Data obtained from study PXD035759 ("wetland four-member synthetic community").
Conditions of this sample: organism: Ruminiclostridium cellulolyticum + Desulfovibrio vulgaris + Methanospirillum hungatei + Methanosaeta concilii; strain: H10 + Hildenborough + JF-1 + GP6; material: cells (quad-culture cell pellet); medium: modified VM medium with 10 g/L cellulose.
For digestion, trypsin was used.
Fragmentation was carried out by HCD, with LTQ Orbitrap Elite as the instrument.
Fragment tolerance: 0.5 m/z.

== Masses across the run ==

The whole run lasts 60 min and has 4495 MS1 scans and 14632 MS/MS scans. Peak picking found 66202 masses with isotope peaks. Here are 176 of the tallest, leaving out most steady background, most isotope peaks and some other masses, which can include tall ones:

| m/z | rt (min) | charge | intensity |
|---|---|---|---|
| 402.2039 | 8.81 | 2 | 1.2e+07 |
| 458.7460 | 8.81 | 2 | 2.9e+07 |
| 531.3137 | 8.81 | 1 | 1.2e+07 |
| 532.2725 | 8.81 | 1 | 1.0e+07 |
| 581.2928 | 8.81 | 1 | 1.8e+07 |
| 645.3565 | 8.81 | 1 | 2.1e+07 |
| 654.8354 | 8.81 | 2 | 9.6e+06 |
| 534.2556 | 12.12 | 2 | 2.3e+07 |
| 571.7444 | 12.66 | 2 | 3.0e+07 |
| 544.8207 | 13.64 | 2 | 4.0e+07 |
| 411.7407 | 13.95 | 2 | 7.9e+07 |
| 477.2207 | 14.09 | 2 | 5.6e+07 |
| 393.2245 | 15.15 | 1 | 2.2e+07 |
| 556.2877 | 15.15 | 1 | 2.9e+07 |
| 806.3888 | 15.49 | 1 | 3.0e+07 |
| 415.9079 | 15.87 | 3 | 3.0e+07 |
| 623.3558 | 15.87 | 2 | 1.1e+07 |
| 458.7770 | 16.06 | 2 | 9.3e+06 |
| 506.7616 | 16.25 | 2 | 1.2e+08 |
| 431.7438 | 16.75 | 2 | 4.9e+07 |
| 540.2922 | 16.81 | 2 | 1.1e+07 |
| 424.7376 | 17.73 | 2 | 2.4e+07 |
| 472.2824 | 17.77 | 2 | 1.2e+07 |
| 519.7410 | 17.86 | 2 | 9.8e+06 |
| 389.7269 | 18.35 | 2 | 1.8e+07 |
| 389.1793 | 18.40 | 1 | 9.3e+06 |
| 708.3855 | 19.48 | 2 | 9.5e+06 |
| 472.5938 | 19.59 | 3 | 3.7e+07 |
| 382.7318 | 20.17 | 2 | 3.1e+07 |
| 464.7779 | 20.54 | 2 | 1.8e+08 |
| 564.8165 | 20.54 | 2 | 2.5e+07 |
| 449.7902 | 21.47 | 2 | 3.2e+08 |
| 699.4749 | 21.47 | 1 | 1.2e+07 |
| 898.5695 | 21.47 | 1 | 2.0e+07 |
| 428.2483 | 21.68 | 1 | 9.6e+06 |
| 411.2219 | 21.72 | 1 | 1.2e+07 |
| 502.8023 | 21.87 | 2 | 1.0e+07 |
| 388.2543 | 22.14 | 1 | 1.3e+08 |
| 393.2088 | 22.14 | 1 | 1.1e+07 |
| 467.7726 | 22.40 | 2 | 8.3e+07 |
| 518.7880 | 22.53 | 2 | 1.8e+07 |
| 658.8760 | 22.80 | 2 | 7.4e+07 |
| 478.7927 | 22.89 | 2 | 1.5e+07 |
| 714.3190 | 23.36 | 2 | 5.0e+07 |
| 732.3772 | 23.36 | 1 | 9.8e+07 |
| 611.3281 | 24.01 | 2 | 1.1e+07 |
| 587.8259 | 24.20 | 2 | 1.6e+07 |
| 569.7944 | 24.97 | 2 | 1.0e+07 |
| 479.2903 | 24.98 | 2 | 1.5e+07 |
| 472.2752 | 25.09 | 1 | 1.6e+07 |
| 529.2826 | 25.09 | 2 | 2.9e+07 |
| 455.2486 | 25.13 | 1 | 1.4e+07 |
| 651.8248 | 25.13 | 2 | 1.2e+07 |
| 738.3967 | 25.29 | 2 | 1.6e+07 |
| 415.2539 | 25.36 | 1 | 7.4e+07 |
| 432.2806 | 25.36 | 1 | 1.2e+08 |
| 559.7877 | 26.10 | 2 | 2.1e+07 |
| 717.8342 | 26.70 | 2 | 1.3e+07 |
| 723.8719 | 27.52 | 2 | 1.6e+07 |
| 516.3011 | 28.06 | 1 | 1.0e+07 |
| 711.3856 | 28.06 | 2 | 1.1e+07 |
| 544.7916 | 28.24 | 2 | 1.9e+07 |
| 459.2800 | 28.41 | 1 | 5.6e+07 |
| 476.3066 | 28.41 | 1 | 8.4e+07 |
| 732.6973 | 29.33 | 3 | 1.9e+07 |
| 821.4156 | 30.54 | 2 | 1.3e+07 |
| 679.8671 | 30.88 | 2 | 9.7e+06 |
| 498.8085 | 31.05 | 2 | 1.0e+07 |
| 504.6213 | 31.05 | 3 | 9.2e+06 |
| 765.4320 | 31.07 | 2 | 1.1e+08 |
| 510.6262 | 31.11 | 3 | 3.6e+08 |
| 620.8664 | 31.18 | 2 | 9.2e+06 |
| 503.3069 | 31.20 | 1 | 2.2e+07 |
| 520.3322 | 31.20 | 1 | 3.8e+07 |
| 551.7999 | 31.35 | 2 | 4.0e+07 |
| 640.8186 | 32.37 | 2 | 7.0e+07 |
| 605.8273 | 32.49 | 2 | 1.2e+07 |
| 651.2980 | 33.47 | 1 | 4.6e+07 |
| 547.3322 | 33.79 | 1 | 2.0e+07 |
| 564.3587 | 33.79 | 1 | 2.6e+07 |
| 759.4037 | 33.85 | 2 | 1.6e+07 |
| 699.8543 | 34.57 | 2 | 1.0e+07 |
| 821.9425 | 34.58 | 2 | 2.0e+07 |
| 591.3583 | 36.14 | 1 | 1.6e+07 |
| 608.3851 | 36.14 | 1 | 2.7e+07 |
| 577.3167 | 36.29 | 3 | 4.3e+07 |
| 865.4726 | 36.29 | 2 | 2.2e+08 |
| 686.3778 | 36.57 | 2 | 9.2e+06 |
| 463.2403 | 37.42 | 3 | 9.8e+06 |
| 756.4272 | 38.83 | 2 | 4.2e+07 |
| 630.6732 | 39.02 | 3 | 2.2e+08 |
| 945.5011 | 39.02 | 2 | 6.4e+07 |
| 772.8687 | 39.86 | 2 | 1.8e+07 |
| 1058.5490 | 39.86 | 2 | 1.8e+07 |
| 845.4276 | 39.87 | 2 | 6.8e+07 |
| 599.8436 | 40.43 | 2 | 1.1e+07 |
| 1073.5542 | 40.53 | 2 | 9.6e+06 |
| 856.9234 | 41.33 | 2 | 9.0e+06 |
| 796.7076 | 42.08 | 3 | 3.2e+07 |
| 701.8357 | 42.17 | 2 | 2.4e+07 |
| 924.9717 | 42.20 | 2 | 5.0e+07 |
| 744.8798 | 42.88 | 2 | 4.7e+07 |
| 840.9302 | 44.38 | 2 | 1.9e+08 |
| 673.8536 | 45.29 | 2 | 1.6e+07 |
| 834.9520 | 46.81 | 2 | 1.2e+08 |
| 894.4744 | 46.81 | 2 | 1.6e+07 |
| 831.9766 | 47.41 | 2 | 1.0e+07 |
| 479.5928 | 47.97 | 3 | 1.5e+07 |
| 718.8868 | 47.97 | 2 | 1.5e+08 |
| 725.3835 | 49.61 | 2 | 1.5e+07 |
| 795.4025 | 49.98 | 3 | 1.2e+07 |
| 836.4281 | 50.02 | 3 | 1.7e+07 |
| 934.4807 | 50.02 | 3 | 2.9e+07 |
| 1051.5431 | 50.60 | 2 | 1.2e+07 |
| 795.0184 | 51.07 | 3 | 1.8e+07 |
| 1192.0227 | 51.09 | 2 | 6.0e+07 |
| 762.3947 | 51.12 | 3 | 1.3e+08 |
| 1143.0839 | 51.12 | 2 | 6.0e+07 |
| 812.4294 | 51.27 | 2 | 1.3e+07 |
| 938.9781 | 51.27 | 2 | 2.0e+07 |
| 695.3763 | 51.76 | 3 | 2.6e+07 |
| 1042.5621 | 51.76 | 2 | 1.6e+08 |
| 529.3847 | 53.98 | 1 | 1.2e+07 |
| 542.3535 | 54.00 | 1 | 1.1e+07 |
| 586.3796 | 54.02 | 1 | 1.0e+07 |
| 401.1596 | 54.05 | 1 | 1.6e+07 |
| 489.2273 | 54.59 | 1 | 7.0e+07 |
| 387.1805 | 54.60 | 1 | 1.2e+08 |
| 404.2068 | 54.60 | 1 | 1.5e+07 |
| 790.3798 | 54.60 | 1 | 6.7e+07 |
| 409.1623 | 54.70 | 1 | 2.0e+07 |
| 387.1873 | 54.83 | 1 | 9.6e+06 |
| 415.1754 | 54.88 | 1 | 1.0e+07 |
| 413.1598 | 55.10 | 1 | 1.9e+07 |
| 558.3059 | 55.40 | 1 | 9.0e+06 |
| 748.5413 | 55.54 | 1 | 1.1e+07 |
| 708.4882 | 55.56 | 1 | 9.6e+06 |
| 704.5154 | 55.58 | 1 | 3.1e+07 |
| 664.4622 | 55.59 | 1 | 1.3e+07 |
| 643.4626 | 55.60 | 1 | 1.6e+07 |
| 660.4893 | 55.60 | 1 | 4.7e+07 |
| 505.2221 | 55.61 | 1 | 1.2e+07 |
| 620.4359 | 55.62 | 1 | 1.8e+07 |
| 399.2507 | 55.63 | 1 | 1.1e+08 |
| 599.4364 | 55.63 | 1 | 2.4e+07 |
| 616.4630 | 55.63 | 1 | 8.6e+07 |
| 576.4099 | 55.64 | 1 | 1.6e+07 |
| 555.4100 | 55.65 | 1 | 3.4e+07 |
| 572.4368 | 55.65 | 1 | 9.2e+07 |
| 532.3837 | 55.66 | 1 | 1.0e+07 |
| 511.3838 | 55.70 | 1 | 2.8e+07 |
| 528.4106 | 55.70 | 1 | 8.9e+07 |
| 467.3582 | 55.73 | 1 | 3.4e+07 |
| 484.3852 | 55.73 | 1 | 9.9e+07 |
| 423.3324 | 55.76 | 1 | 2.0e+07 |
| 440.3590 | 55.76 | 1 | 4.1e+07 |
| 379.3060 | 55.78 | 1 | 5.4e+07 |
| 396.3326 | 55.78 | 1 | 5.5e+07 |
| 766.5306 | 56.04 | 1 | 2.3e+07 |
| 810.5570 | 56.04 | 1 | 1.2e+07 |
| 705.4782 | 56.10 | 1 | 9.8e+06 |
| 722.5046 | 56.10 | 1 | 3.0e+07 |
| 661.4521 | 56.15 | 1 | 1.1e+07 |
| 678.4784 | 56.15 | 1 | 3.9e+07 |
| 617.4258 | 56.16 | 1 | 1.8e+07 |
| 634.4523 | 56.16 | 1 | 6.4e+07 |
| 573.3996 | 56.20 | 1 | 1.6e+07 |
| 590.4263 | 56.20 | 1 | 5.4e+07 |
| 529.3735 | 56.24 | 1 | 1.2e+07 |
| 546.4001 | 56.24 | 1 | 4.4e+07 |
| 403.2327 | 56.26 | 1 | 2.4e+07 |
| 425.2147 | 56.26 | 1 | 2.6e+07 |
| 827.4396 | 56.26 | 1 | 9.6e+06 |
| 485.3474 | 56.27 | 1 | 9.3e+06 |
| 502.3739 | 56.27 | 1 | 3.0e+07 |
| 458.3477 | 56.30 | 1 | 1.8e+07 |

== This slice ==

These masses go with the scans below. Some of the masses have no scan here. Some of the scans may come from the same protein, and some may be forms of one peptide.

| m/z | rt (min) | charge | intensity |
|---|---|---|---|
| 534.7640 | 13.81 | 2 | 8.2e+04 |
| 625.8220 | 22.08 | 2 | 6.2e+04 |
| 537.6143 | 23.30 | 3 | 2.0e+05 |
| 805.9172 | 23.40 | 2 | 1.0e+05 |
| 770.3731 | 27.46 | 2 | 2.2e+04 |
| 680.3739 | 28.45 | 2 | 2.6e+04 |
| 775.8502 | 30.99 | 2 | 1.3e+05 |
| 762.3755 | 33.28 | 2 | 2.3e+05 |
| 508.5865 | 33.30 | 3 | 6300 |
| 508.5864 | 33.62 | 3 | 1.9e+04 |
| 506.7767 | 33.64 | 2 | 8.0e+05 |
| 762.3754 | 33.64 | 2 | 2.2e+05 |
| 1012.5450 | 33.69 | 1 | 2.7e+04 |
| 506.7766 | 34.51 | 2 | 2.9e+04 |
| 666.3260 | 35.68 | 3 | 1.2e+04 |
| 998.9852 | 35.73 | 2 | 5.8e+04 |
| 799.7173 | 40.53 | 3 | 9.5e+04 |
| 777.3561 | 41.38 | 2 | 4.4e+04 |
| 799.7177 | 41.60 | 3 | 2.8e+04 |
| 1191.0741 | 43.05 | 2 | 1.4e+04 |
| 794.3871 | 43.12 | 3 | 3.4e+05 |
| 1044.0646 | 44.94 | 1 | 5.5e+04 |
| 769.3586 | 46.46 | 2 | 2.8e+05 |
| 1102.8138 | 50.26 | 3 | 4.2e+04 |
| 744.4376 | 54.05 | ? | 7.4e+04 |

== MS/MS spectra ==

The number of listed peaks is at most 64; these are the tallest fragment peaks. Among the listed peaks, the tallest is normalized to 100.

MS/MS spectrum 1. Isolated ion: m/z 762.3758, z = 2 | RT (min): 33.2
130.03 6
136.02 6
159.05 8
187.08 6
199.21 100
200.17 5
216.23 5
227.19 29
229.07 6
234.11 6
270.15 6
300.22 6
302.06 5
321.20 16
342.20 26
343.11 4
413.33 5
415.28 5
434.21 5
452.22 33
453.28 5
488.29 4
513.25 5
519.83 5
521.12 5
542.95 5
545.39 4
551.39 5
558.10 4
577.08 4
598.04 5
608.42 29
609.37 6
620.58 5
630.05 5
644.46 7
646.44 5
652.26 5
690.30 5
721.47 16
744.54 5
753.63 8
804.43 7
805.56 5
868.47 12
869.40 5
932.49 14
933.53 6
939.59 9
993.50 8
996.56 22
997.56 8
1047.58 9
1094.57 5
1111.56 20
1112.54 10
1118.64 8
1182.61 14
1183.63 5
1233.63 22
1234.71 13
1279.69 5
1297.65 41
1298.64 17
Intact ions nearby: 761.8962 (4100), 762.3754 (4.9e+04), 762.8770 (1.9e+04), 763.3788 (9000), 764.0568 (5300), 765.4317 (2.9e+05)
Ranking: {"LIDADGAM[Oxidation]LGVMSSK": 0.99}
Peak assignments: a2 199.21; y13 1297.65; y4 452.22; y6 608.42; b2 227.19; b3 342.20; y10 996.56; y11 1111.56; y13 isotope 1298.64; y3 321.20; y7 721.47; y12 1182.61; y8 868.47; y11 isotope 1112.54; y9 939.59; y10 isotope 997.56; y6 isotope 609.37; y2 234.11; b4 413.33; y2-H2O 216.23; y8 isotope 869.40; y13-H2O 1279.69; y12 isotope 1183.63; y5 551.39; y4-H2O 434.21; y4 isotope 453.28; y11-NH3 1094.57

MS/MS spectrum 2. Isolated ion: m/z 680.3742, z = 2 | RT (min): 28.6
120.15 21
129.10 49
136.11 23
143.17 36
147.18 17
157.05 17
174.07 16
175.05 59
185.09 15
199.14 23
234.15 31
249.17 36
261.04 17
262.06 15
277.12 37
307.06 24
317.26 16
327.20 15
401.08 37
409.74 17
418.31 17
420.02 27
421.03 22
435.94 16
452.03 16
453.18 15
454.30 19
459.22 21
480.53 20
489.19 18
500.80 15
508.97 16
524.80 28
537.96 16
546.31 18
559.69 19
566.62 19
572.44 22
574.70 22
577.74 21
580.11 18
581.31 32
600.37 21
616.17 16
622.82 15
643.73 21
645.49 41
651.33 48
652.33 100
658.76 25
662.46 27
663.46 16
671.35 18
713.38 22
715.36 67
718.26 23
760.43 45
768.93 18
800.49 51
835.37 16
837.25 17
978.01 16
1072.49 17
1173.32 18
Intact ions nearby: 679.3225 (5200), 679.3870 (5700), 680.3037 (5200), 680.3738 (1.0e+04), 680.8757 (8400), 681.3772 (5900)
Ranking: {"VAGRTDDMLIIR": 0.80}
Peak assignments: b7 715.36; y1 175.05; y6 760.43; y5 645.49; y3 401.08; a2 143.17; b6 600.37; prec-H2O++ 671.35; y1-H2O 157.05; b10 1072.49

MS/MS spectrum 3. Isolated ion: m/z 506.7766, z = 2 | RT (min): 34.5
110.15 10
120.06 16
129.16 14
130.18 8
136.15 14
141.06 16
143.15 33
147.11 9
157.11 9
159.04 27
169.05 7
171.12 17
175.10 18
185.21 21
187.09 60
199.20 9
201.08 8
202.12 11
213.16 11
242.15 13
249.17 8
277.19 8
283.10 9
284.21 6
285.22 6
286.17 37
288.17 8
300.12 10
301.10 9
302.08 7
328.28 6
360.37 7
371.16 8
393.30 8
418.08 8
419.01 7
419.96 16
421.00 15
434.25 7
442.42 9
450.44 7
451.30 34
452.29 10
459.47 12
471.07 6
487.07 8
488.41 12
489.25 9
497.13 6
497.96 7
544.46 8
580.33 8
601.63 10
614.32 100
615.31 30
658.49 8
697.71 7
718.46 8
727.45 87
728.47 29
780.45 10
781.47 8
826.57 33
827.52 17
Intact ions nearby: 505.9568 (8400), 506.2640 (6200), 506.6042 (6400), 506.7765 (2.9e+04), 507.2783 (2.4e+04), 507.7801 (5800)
Ranking: {"GEVLYYLR": 0.99}
Peak assignments: y4 614.32; y5 727.45; b2 187.09; b3 286.17; y3 451.30; y6 826.57; y4 isotope 615.31; y5 isotope 728.47; a2 159.04; y1 175.10; y6 isotope 827.52; imm(Y) 136.15; y3 isotope 452.29; y1-H2O 157.11; y2 288.17; prec-H2O++ 497.96; b2-H2O 169.05; y3-NH3 434.25

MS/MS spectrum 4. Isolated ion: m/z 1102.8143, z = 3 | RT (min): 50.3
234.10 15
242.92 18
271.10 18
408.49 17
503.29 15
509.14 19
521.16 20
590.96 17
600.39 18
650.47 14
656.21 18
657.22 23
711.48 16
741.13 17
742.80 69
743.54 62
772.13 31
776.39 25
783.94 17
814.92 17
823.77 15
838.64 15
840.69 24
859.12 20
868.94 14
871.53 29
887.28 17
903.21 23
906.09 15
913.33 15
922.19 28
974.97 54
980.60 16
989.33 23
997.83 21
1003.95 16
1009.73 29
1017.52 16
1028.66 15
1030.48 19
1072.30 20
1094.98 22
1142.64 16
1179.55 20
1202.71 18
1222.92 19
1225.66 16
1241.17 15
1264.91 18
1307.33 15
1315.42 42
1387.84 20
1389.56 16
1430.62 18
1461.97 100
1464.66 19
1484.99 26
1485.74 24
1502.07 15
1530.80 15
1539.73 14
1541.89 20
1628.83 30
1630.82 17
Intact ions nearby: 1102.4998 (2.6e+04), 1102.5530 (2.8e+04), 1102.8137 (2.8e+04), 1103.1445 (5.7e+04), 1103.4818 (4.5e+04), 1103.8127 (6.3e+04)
Ranking: {"NGVGSNENDWSYQNISGPPDFDAVSFAGM[Oxidation]SK": 0.99}
Peak assignments: y7 743.54; y16 1628.83; y17++ 871.53; y14 1484.99; b17-H2O++ 903.21; y15 1541.89; y13 1387.84; y16++ 814.92; b11-H2O 1142.64; y10 1028.66; y2 234.10

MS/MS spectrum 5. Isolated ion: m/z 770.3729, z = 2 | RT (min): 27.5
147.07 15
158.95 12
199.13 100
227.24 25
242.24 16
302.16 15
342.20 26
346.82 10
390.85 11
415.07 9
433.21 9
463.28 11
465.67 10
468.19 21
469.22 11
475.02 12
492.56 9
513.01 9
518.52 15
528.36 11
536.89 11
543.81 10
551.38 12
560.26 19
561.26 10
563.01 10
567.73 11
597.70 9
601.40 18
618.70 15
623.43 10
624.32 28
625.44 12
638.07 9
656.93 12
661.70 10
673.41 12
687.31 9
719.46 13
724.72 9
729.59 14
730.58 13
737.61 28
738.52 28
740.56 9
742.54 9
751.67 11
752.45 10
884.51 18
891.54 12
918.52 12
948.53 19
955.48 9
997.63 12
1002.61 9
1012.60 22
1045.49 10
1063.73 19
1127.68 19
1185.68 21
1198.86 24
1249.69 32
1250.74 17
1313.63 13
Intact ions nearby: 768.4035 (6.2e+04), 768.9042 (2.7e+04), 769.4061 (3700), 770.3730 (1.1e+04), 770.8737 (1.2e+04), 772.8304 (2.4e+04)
Compared with scan 1, this peptide measures about 15.99 Da heavier. The peaks in common include that scan's b2 and b3. Shifted by that mass: scan 1's y4 to 468.19, y6 to 624.32, y7 to 737.61, y8 to 884.51, y9 to 955.48.
Ranking: {"LIDADGAM[Oxidation]LGVM[Oxidation]SSK": 0.99}
Peak assignments: a2 199.13; y7 737.61; y6 624.32; b3 342.20; b2 227.24; y10 1012.60; y4 468.19; y11 1127.68; y8 884.51; y1 147.07; y7-H2O 719.46; y13 1313.63; y6 isotope 625.44; b5 528.36; y9 955.48

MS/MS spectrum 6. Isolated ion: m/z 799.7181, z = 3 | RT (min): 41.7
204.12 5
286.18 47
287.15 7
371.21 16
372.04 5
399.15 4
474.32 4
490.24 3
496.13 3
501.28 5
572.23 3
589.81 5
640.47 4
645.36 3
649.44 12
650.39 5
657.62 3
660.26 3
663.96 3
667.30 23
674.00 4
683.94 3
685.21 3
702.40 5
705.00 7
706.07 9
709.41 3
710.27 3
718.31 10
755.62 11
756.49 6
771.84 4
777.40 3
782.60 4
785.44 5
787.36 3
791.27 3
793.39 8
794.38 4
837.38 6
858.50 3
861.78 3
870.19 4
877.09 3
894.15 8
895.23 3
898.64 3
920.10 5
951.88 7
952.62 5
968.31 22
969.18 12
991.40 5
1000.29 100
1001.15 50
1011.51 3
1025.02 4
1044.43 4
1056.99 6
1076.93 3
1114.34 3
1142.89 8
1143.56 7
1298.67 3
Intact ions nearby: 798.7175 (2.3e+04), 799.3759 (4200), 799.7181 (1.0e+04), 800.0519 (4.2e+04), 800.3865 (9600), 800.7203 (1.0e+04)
Ranking: {"LGDLPDNYVLPYRGDAAM[Oxidation]TDGK": 0.98}
Peak assignments: y18++ 1000.29; b3 286.18; y18+++ 667.30; a4 371.21; y12++ 649.44; y14++ 755.62; y13++ 706.07; y16++ 894.15; y2 204.12; b4 399.15; y7 709.41; b14++ 787.36; b5 496.13

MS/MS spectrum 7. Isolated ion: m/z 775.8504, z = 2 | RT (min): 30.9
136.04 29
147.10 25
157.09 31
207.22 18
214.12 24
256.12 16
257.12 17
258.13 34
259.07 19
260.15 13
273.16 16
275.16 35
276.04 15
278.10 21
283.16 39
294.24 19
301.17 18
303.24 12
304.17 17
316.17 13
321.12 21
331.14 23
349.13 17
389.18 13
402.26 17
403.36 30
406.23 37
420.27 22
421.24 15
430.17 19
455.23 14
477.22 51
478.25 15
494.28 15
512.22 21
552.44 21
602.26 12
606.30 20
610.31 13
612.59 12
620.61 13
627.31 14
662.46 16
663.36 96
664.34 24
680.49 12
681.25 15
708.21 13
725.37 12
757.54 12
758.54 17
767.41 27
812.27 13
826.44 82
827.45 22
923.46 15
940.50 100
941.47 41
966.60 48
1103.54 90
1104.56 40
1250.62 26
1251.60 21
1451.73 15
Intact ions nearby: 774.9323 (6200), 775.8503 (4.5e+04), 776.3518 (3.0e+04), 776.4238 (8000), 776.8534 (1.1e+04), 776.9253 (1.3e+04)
Ranking: {"VGGSFYNYGEAMQK": 0.99}
Peak assignments: y8 940.50; y6 663.36; y9 1103.54; y7 826.44; y4 477.22; y8 isotope 941.47; y9 isotope 1104.56; b4-H2O 283.16; y3 406.23; y2 275.16; y2-NH3 258.13; b2 157.09; imm(Y) 136.04; y10 1250.62; y1 147.10; b3 214.12; y6 isotope 664.34; y7 isotope 827.45; a5 420.27; y9++ 552.44; y10 isotope 1251.60; y5 606.30; b5-H2O 430.17; b4 301.17; y2-H2O 257.12; a4 273.16; y13 1451.73; y4 isotope 478.25; y3-NH3 389.18; b7 725.37

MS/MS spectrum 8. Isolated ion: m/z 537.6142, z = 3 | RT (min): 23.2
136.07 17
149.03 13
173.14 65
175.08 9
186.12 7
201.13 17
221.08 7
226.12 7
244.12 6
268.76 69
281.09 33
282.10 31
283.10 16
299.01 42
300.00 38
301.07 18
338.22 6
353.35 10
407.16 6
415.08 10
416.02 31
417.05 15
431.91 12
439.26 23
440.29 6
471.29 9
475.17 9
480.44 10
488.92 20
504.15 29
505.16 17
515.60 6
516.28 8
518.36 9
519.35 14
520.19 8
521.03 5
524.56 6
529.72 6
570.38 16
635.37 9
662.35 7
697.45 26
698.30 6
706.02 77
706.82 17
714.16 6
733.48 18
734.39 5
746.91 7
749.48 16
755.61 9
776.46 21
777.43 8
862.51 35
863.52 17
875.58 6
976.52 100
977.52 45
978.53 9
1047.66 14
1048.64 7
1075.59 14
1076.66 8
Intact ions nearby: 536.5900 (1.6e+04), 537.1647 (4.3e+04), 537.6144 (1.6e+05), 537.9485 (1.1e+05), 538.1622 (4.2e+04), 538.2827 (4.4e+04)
Ranking: {"TVNRVYENVPTYR": 0.99}
Peak assignments: b8 976.52; y11++ 706.02; y4++ 268.76; a2 173.14; b8 isotope 977.52; b7 862.51; y12+++ 504.15; y3 439.26; b8++ 488.92; b6 733.48; b2 201.13; b7 isotope 863.52; imm(Y) 136.07; b5 570.38; y6 749.48; y4-NH3 519.35; b9 1075.59; b7++ 431.91; y4-H2O 518.36; b4 471.29; y5 635.37; y12++ 755.61; y1 175.08; b9 isotope 1076.66; y2 338.22; y3 isotope 440.29; b6 isotope 734.39

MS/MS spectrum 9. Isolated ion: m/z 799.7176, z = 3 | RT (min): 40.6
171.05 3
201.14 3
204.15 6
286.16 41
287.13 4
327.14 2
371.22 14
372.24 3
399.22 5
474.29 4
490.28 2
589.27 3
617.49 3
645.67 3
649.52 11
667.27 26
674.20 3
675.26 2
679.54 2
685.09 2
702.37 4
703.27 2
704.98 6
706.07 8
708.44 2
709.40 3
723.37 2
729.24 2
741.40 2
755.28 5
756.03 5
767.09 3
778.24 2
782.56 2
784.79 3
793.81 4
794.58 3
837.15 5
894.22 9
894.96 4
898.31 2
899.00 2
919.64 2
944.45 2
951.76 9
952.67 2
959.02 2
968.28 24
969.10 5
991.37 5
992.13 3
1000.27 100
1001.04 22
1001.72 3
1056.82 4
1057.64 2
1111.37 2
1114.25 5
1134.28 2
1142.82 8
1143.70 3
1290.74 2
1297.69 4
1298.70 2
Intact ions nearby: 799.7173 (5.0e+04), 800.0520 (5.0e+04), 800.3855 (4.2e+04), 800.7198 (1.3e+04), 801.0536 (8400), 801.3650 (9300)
The same precursor as scan 6. The peaks in common include scan 6's b4, y2, y7, y12++, y13++, y16++, y18++ and y18+++.
Ranking: {"LGDLPDNYVLPYRGDAAM[Oxidation]TDGK": 0.99}
Peak assignments: y18++ 1000.27; b3 286.16; y18+++ 667.27; a4 371.22; y12++ 649.52; y17++ 951.76; y16++ 894.22; y21++ 1142.82; y13++ 706.07; y2 204.15; y20++ 1114.25; b4 399.22; y15++ 837.15; y19++ 1056.82; y12 1297.69; b2 171.05; y7 709.40; y12 isotope 1298.70

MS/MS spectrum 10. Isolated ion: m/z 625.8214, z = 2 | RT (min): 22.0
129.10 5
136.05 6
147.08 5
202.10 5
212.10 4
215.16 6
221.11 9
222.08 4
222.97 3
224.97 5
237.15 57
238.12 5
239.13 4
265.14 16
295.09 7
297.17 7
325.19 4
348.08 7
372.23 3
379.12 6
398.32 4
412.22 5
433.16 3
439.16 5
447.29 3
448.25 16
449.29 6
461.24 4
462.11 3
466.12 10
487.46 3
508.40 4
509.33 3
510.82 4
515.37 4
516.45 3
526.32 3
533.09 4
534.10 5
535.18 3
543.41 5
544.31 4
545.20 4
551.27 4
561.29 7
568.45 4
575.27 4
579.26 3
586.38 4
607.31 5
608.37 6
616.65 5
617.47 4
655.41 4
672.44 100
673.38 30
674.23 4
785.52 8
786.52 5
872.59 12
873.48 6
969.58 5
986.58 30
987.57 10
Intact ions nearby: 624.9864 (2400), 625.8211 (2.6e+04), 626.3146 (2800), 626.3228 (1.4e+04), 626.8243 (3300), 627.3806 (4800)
Ranking: {"TYNSIPNINSK": 0.99}
Peak assignments: y6 672.44; a2 237.15; y9 986.58; y6 isotope 673.38; b2 265.14; b4-H2O 448.25; y8 872.59; b4 466.12; y9 isotope 987.57; y7 785.52; b5-H2O 561.29; y3 348.08; imm(Y) 136.05; b3 379.12; y8 isotope 873.48; y1 147.08; y1-H2O 129.10; y7 isotope 786.52; y9-NH3 969.58; y4 461.24; y6-NH3 655.41; b5 579.26

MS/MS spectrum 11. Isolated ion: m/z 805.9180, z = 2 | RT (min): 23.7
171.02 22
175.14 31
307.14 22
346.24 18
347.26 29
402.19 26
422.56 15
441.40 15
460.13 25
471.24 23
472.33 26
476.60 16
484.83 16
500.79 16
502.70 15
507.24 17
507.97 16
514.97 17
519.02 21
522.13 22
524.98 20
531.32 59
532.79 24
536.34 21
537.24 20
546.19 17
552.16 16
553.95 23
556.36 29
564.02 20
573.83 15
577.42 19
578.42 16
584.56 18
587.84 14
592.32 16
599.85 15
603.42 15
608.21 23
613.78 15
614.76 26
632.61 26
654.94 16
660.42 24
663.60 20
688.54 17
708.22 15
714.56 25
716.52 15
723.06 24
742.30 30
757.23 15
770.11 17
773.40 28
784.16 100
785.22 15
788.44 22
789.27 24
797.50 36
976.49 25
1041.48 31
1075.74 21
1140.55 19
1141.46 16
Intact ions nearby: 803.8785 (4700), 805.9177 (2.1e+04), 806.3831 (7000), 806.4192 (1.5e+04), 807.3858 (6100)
Same neutral mass as scan 8, at another charge and at about the same time. Shared peaks include scan 8's b4, b8, b9 and y1.
Ranking: {"TVNRVYENVPTYR": 0.90}
Peak assignments: y8 1041.48; y1 175.14; b8 976.49; b4 471.24; y4 536.34; b9 1075.74; y9 1140.55; y9 isotope 1141.46

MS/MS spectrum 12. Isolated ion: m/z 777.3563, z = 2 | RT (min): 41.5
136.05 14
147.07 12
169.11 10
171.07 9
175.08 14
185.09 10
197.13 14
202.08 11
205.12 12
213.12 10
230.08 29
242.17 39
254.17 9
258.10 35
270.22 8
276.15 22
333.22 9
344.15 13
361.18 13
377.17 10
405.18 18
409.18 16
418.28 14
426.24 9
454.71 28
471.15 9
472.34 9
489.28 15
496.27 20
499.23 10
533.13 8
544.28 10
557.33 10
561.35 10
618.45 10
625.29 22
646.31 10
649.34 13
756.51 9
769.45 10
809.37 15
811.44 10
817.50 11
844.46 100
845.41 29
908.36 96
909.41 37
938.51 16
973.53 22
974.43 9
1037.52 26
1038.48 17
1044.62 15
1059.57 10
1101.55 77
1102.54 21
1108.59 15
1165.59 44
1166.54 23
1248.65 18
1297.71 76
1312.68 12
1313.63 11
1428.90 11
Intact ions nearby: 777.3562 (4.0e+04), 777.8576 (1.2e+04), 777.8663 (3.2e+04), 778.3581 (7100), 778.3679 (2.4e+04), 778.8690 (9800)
Ranking: {"AGIFGAEPWSESM[Oxidation]R": 0.99}
Peak assignments: y7 908.36; y10 1165.59; b3 242.17; y7 isotope 909.41; y7++ 454.71; y8 1037.52; y10 isotope 1166.54; y5 625.29; y8 isotope 1038.48; y3 409.18; a6 489.28; y9 1108.59; a5 418.28; y1 175.08; a4 361.18; y11 1312.68; y11 isotope 1313.63; y6 811.44; b6-H2O 499.23; b7 646.31

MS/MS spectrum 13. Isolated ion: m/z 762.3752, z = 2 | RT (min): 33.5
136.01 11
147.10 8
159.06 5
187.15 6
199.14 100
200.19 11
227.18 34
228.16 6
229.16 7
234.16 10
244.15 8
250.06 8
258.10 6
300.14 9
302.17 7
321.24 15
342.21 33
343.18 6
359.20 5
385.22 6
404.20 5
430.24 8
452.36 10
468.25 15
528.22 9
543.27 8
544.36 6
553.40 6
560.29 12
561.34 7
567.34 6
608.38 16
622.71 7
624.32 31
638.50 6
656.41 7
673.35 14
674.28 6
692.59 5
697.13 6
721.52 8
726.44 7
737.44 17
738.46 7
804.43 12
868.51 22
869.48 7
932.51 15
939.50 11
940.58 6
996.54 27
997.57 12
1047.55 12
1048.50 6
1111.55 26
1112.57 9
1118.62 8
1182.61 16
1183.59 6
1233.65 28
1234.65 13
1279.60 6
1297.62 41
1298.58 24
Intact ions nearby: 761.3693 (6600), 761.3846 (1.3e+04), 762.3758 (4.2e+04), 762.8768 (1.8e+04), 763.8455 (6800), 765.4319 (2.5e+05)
Same precursor as scan 1 and at about the same time. A modification may sit on another residue here, which would move the fragments between the two sites. The peaks in common include that scan's y2, y3, y8, y9, y10, y11, y12 and y13.
Ranking: {"LIDADGAMLGVM[Oxidation]SSK": 0.95}
Peak assignments: a2 199.14; y13 1297.62; b2 227.18; b3 342.21; y6 624.32; y10 996.54; y11 1111.55; y13 isotope 1298.58; y8 868.51; y7 737.44; y12 1182.61; y3 321.24; y4 468.25; y10 isotope 997.57; y9 939.50; y2 234.16; y11 isotope 1112.57; b5 528.22; y1 147.10; y8 isotope 869.48; b7 656.41; y7 isotope 738.46; y9 isotope 940.58; y12 isotope 1183.59; a4 385.22; y13-H2O 1279.60; b7-H2O 638.50

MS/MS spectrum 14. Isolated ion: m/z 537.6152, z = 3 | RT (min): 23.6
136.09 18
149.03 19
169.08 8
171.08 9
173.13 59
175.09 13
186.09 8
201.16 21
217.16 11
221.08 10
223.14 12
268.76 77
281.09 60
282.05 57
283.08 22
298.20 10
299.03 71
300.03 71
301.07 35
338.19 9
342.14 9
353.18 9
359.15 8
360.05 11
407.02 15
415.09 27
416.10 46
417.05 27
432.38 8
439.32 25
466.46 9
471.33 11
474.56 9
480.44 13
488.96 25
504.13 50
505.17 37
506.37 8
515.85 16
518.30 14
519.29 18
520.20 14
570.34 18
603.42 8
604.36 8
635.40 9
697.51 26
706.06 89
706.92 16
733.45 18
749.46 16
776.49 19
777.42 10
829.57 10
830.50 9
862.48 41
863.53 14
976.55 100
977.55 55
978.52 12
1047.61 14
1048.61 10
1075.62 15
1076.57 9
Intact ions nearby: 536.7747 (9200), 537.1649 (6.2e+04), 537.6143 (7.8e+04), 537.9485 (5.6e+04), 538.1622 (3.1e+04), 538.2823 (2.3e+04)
Same neutral mass as scan 11, in a different charge state and at about the same time. The peaks in common include scan 11's b4, b8, b9 and y1.
Ranking: {"TVNRVYENVPTYR": 0.99}
Peak assignments: b8 976.55; y11++ 706.06; y4++ 268.76; a2 173.13; b8 isotope 977.55; y12+++ 504.13; b7 862.48; b8++ 488.96; y3 439.32; b2 201.16; b6 733.45; y4-NH3 519.29; b5 570.34; imm(Y) 136.09; y6 749.46; b9 1075.62; y4-H2O 518.30; b7 isotope 863.53; y1 175.09; b4 471.33; b3-NH3 298.20; y2 338.19; y5 635.40; b9 isotope 1076.57

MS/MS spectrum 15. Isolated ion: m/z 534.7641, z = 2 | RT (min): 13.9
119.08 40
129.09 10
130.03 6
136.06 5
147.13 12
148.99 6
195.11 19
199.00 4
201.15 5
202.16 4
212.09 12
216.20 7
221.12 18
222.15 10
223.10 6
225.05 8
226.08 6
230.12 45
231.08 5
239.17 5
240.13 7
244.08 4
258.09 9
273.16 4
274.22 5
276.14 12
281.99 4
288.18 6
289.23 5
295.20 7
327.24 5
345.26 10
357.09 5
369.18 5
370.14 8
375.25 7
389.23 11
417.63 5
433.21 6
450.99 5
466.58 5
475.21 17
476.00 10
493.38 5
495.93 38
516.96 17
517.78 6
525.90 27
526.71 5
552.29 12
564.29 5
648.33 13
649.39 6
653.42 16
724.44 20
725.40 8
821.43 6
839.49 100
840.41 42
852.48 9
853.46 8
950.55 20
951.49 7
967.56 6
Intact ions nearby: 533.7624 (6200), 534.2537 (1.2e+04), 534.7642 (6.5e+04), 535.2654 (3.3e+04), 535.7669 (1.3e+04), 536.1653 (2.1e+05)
Ranking: {"TQDATYLEK": 0.99}
Peak assignments: y7 839.49; b2 230.12; y7 isotope 840.41; prec-H2O++ 525.90; y8-NH3 950.55; y6 724.44; y8-H2O++ 475.21; y5 653.42; y2 276.14; y4 552.29; b2-H2O 212.09; y1 147.13; y3 389.23; b3 345.26; y1-H2O 129.09; y2-H2O 258.09; y6 isotope 725.40; y8-NH3 isotope 951.49; y8 967.56; y7-H2O 821.43; imm(Y) 136.06

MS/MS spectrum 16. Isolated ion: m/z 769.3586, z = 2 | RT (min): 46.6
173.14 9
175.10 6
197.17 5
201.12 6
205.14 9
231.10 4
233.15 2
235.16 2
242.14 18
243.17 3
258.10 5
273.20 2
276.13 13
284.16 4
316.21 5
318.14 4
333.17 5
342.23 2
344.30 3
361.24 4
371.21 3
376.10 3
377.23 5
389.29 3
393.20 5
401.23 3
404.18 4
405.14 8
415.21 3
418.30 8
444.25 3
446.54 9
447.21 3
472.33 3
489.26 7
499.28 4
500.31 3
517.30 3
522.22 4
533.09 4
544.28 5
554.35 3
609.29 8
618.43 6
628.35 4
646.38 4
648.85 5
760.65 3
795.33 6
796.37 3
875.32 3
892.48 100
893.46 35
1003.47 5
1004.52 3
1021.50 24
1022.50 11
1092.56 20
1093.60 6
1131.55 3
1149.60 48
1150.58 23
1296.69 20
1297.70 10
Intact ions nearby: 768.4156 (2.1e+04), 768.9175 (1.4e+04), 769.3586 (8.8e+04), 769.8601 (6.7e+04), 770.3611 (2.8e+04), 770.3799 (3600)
Against scan 12, the neutral mass is about 16.00 Da lighter. The peaks in common include scan 12's b3, b7 and y1. Moved by the same mass: scan 12's y3 to 393.20, y5 to 609.29, y6 to 795.33, y7 to 892.48, y8 to 1021.50.
Ranking: {"AGIFGAEPWSESMR": 0.99}
Peak assignments: y7 892.48; y10 1149.60; y7 isotope 893.46; y8 1021.50; y10 isotope 1150.58; y11 1296.69; y9 1092.56; b3 242.14; y8 isotope 1022.50; y11 isotope 1297.70; b5 or y7++ 446.54; y5 609.29; a5 418.30; a6 489.26; y1 175.10; y9 isotope 1093.60; a7 618.43; y6 795.33; y11++ 648.85; y8-H2O 1003.47; y3 393.20; b7 646.38; y4 522.22; a4 361.24; b7-H2O 628.35; b6-H2O 499.28; b6 517.30; b4 389.29; b4-H2O 371.21; y10-H2O 1131.55; y6 isotope 796.37

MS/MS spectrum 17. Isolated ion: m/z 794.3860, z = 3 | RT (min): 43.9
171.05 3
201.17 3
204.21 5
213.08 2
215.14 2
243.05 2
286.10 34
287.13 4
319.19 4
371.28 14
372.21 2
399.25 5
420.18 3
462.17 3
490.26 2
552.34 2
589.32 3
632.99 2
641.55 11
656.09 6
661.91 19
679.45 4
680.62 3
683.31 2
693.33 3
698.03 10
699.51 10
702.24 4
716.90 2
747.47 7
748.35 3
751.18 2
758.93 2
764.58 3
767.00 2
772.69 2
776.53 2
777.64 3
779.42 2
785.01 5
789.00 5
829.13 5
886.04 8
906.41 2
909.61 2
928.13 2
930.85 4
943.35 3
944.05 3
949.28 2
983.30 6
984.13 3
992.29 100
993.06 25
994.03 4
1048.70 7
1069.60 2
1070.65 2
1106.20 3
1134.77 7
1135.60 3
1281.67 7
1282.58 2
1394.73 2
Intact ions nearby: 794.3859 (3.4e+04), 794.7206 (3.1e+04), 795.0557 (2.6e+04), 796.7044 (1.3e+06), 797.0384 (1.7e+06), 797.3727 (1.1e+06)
Relative to scan 9, the neutral mass is about 15.99 Da lighter. Recurring here: scan 9's b2, b3, b4 and y2. Shifted by that mass, divided by the ion's charge: that scan's y7 to 693.33, y12 to 1281.67, y12++ to 641.55, y13++ to 698.03, y15++ to 829.13.
Ranking: {"LGDLPDNYVLPYRGDAAMTDGK": 0.99}
Peak assignments: y18++ 992.29; b3 286.10; y18+++ 661.91; a4 371.28; y12++ 641.55; y19+++ 699.51; y13++ 698.03; y16++ 886.04; y21++ 1134.77; y19++ 1048.70; y12 1281.67; y14++ 747.47; y2 204.21; y15++ 829.13; b4 399.25; y3 319.19; y4 420.18; y7 693.33; y20++ 1106.20; b2 171.05; y13 1394.73; y12 isotope 1282.58; b13++ 758.93

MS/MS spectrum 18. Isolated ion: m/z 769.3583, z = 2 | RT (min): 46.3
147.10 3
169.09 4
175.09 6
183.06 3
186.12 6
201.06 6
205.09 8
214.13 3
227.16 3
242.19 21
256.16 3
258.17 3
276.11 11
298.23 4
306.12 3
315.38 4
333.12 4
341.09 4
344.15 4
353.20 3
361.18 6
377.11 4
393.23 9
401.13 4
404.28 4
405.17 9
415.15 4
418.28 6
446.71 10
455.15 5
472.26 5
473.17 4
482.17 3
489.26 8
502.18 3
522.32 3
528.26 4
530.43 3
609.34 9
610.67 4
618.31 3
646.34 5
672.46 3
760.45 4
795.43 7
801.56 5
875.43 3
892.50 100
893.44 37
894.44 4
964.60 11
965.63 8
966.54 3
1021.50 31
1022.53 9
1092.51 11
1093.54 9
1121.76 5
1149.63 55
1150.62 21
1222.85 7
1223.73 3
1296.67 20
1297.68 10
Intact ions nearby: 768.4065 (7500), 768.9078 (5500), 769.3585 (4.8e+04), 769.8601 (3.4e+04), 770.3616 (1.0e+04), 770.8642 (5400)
The same precursor as scan 16 and at about the same time. Shared peaks include scan 16's y4, y5, y6, y7, y8, y9, y10 and y11.
Ranking: {"AGIFGAEPWSESMR": 0.99}
Peak assignments: y7 892.50; y10 1149.63; y7 isotope 893.44; y8 1021.50; b3 242.19; y10 isotope 1150.62; y11 1296.67; y9 1092.51; y7++ 446.71; y11 isotope 1297.68; y5 609.34; y3 393.23; y9 isotope 1093.54; y8 isotope 1022.53; a6 489.26; y6 795.43; y1 175.09; a5 418.28; b7 646.34; prec-H2O++ 760.45; y2 306.12; y4 522.32; y7-NH3 875.43; a3 214.13

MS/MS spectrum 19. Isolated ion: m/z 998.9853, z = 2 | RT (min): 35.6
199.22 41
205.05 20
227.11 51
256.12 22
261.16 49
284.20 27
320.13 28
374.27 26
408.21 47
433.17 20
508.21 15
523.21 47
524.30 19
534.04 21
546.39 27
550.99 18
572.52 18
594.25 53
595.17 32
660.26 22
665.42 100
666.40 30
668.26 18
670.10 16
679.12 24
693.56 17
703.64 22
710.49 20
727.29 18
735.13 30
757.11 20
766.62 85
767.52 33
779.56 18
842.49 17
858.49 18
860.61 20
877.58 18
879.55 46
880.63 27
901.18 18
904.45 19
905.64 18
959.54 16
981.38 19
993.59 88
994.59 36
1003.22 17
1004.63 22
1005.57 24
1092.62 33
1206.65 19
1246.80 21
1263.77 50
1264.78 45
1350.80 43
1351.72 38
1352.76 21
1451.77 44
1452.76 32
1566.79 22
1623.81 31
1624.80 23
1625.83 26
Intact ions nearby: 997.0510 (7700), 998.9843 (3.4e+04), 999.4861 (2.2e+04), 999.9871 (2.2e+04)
Ranking: {"ILM[Oxidation]GDTSGNVNLTAADFNK": 0.99}
Peak assignments: y6 665.42; y9 993.59; y7 766.62; y5 594.25; b2 227.11; y12 1263.77; y2 261.16; y4 523.21; y3 408.21; y8 879.55; y12 isotope 1264.78; y14 1451.77; y13 1350.80; a2 199.22; y13 isotope 1351.72; y9 isotope 994.59; y7 isotope 767.52; y10 1092.62; y14 isotope 1452.76; y16 1623.81; y6 isotope 666.40; y8 isotope 880.63; b5 546.39; b3 374.27; y16 isotope 1624.80; y15 1566.79; b10 1004.63; y11 1206.65; y4 isotope 524.30

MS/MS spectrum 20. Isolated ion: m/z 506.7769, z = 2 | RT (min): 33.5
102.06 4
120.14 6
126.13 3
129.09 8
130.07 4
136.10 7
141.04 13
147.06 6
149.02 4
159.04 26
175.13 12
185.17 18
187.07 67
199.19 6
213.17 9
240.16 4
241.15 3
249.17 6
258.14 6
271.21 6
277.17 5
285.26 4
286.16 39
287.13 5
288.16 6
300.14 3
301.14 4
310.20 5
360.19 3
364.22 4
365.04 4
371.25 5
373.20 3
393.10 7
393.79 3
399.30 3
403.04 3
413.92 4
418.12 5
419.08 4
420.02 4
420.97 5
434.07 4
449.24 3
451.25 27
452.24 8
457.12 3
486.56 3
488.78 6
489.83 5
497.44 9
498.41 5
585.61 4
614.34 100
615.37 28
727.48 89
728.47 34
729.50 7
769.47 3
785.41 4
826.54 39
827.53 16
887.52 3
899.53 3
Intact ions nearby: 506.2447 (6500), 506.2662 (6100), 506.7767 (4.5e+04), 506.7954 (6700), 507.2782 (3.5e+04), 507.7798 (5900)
Same precursor as scan 3. The peaks in common include scan 3's b2, b3, y1, y2, y3, y4, y5 and y6.
Ranking: {"GEVLYYLR": 0.99}
Peak assignments: y4 614.34; y5 727.48; b2 187.07; b3 286.16; y6 826.54; y5 isotope 728.47; y4 isotope 615.37; y3 451.25; a2 159.04; y6 isotope 827.53; y1 175.13; y3 isotope 452.24; imm(Y) 136.10; a3 258.14; y2 288.16; y2-NH3 271.21; a4 371.25; y5++ 364.22; b4 399.30

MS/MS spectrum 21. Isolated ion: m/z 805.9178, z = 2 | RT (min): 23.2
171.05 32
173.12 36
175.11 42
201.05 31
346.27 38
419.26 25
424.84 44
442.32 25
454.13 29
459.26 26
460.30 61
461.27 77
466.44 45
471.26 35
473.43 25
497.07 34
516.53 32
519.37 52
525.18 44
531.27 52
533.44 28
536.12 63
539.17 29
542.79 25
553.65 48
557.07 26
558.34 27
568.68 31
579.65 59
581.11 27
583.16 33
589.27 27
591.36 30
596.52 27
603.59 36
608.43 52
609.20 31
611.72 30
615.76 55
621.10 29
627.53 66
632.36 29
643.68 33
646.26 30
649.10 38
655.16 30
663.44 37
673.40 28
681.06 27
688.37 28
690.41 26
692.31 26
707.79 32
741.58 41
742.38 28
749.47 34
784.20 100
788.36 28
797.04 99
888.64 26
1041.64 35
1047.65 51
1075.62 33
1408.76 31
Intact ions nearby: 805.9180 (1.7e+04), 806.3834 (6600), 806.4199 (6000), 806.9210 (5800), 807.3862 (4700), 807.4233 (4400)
The same neutral mass as scan 8, at another charge and at about the same time. The peaks in common include scan 8's b2, b4, b9, y1 and y6.
Ranking: {"TVNRVYENVPTYR": 0.99}
Peak assignments: prec-H2O++ 797.04; y4 536.12; y1 175.11; y10++ 649.10; a2 173.12; b4 471.26; y8 1041.64; y6 749.47; b9 1075.62; b2 201.05; b4-NH3 454.13

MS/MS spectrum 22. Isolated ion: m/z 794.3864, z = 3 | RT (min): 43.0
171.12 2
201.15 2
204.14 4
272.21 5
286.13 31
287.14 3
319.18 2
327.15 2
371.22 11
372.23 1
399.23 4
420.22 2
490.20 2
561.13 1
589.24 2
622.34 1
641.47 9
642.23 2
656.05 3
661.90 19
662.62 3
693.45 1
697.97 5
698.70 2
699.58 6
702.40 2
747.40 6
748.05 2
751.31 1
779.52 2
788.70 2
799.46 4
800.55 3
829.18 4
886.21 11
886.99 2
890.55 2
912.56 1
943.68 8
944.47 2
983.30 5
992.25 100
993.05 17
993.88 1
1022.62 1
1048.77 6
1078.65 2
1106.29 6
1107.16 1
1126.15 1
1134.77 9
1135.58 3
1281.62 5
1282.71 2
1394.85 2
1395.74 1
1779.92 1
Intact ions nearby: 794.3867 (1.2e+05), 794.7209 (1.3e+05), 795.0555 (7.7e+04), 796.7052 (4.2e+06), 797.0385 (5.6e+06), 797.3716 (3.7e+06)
Same precursor as scan 17. Shared peaks include that scan's y15++, y16++, y18++, y18+++, y19++, y19+++, y20++ and y21++.
Ranking: {"LGDLPDNYVLPYRGDAAMTDGK": 0.99}
Peak assignments: y18++ 992.25; b3 286.13; y18+++ 661.90; a4 371.22; y16++ 886.21; y21++ 1134.77; y12++ 641.47; y17++ 943.68; y20++ 1106.29; y14++ 747.40; y19++ 1048.77; y19+++ 699.58; y13++ 697.97; y12 1281.62; y2 204.14; b4 399.23; y15++ 829.18; y13 1394.85; y3 319.18; y12 isotope 1282.71; b2 171.12; y4 420.22; y13 isotope 1395.74

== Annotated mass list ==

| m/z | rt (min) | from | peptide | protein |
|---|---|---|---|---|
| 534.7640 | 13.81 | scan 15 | TQDATYLEK | cel9Q |
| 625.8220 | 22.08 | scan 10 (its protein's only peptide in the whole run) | TYNSIPNINSK | Peptidase S8 and S53 subtilisin kexin sedolisin (B8I0G0) (rests on one peptide) |
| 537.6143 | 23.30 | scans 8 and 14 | TVNRVYENVPTYR | Phenylacetate-coenzyme A ligase (B8I7C5) |
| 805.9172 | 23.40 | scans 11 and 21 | TVNRVYENVPTYR | Phenylacetate-coenzyme A ligase (B8I7C5) |
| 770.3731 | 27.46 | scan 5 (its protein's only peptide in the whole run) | LIDADGAM[Oxidation]LGVM[Oxidation]SSK | infC (rests on one peptide) |
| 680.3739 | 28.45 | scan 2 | VAGRTDDMLIIR (uncertain) | Phenylacetate-coenzyme A ligase (B8I7C5), if the peptide is right |
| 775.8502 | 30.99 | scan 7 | VGGSFYNYGEAMQK | cel9Q |
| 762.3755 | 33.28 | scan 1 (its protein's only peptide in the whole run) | LIDADGAM[Oxidation]LGVMSSK | infC (rests on one peptide) |
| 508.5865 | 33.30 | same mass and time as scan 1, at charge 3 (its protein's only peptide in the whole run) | LIDADGAM[Oxidation]LGVMSSK | infC (rests on one peptide) |
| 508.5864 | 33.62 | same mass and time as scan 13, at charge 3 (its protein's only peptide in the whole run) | LIDADGAMLGVM[Oxidation]SSK | infC (rests on one peptide) |
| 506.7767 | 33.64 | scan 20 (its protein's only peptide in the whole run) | GEVLYYLR | NADH-ubiquinone oxidoreductase chain 49kDa (B8I1M1) (rests on one peptide) |
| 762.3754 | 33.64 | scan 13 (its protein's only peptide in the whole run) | LIDADGAMLGVM[Oxidation]SSK | infC (rests on one peptide) |
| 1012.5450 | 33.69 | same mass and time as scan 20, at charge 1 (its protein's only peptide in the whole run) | GEVLYYLR | NADH-ubiquinone oxidoreductase chain 49kDa (B8I1M1) (rests on one peptide) |
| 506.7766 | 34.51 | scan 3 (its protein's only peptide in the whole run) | GEVLYYLR | NADH-ubiquinone oxidoreductase chain 49kDa (B8I1M1) (rests on one peptide) |
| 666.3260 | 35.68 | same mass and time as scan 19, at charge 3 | ILM[Oxidation]GDTSGNVNLTAADFNK | cel9Q |
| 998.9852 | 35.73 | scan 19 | ILM[Oxidation]GDTSGNVNLTAADFNK | cel9Q |
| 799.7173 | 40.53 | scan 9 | LGDLPDNYVLPYRGDAAM[Oxidation]TDGK | cel9Q |
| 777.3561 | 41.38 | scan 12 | AGIFGAEPWSESM[Oxidation]R | Phenylacetate-coenzyme A ligase (B8I7C5) |
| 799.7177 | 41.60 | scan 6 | LGDLPDNYVLPYRGDAAM[Oxidation]TDGK | cel9Q |
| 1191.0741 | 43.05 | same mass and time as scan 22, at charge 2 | LGDLPDNYVLPYRGDAAMTDGK | cel9Q |
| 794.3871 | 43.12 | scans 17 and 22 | LGDLPDNYVLPYRGDAAMTDGK | cel9Q |
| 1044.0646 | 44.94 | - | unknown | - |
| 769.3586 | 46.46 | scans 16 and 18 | AGIFGAEPWSESMR | Phenylacetate-coenzyme A ligase (B8I7C5) |
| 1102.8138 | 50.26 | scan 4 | NGVGSNENDWSYQNISGPPDFDAVSFAGM[Oxidation]SK | cel9Q |
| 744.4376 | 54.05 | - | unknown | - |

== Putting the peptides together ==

- Scans 4, 6, 7, 9, 15, 17, 19 and 22: 5 peptides of Glucanase (cel9Q, Q0PRN4). These scans cover residues 37-50, 60-81, 262-270, 603-633 and 678-696 of its 715 residues.
- Scans 8, 11, 12, 14, 16, 18 and 21: 2 peptides of Phenylacetate-coenzyme A ligase (Ccel_0669, B8I7C5). These scans cover residues 27-39 and 207-220 of its 433 residues. Scan 2 may belong here too.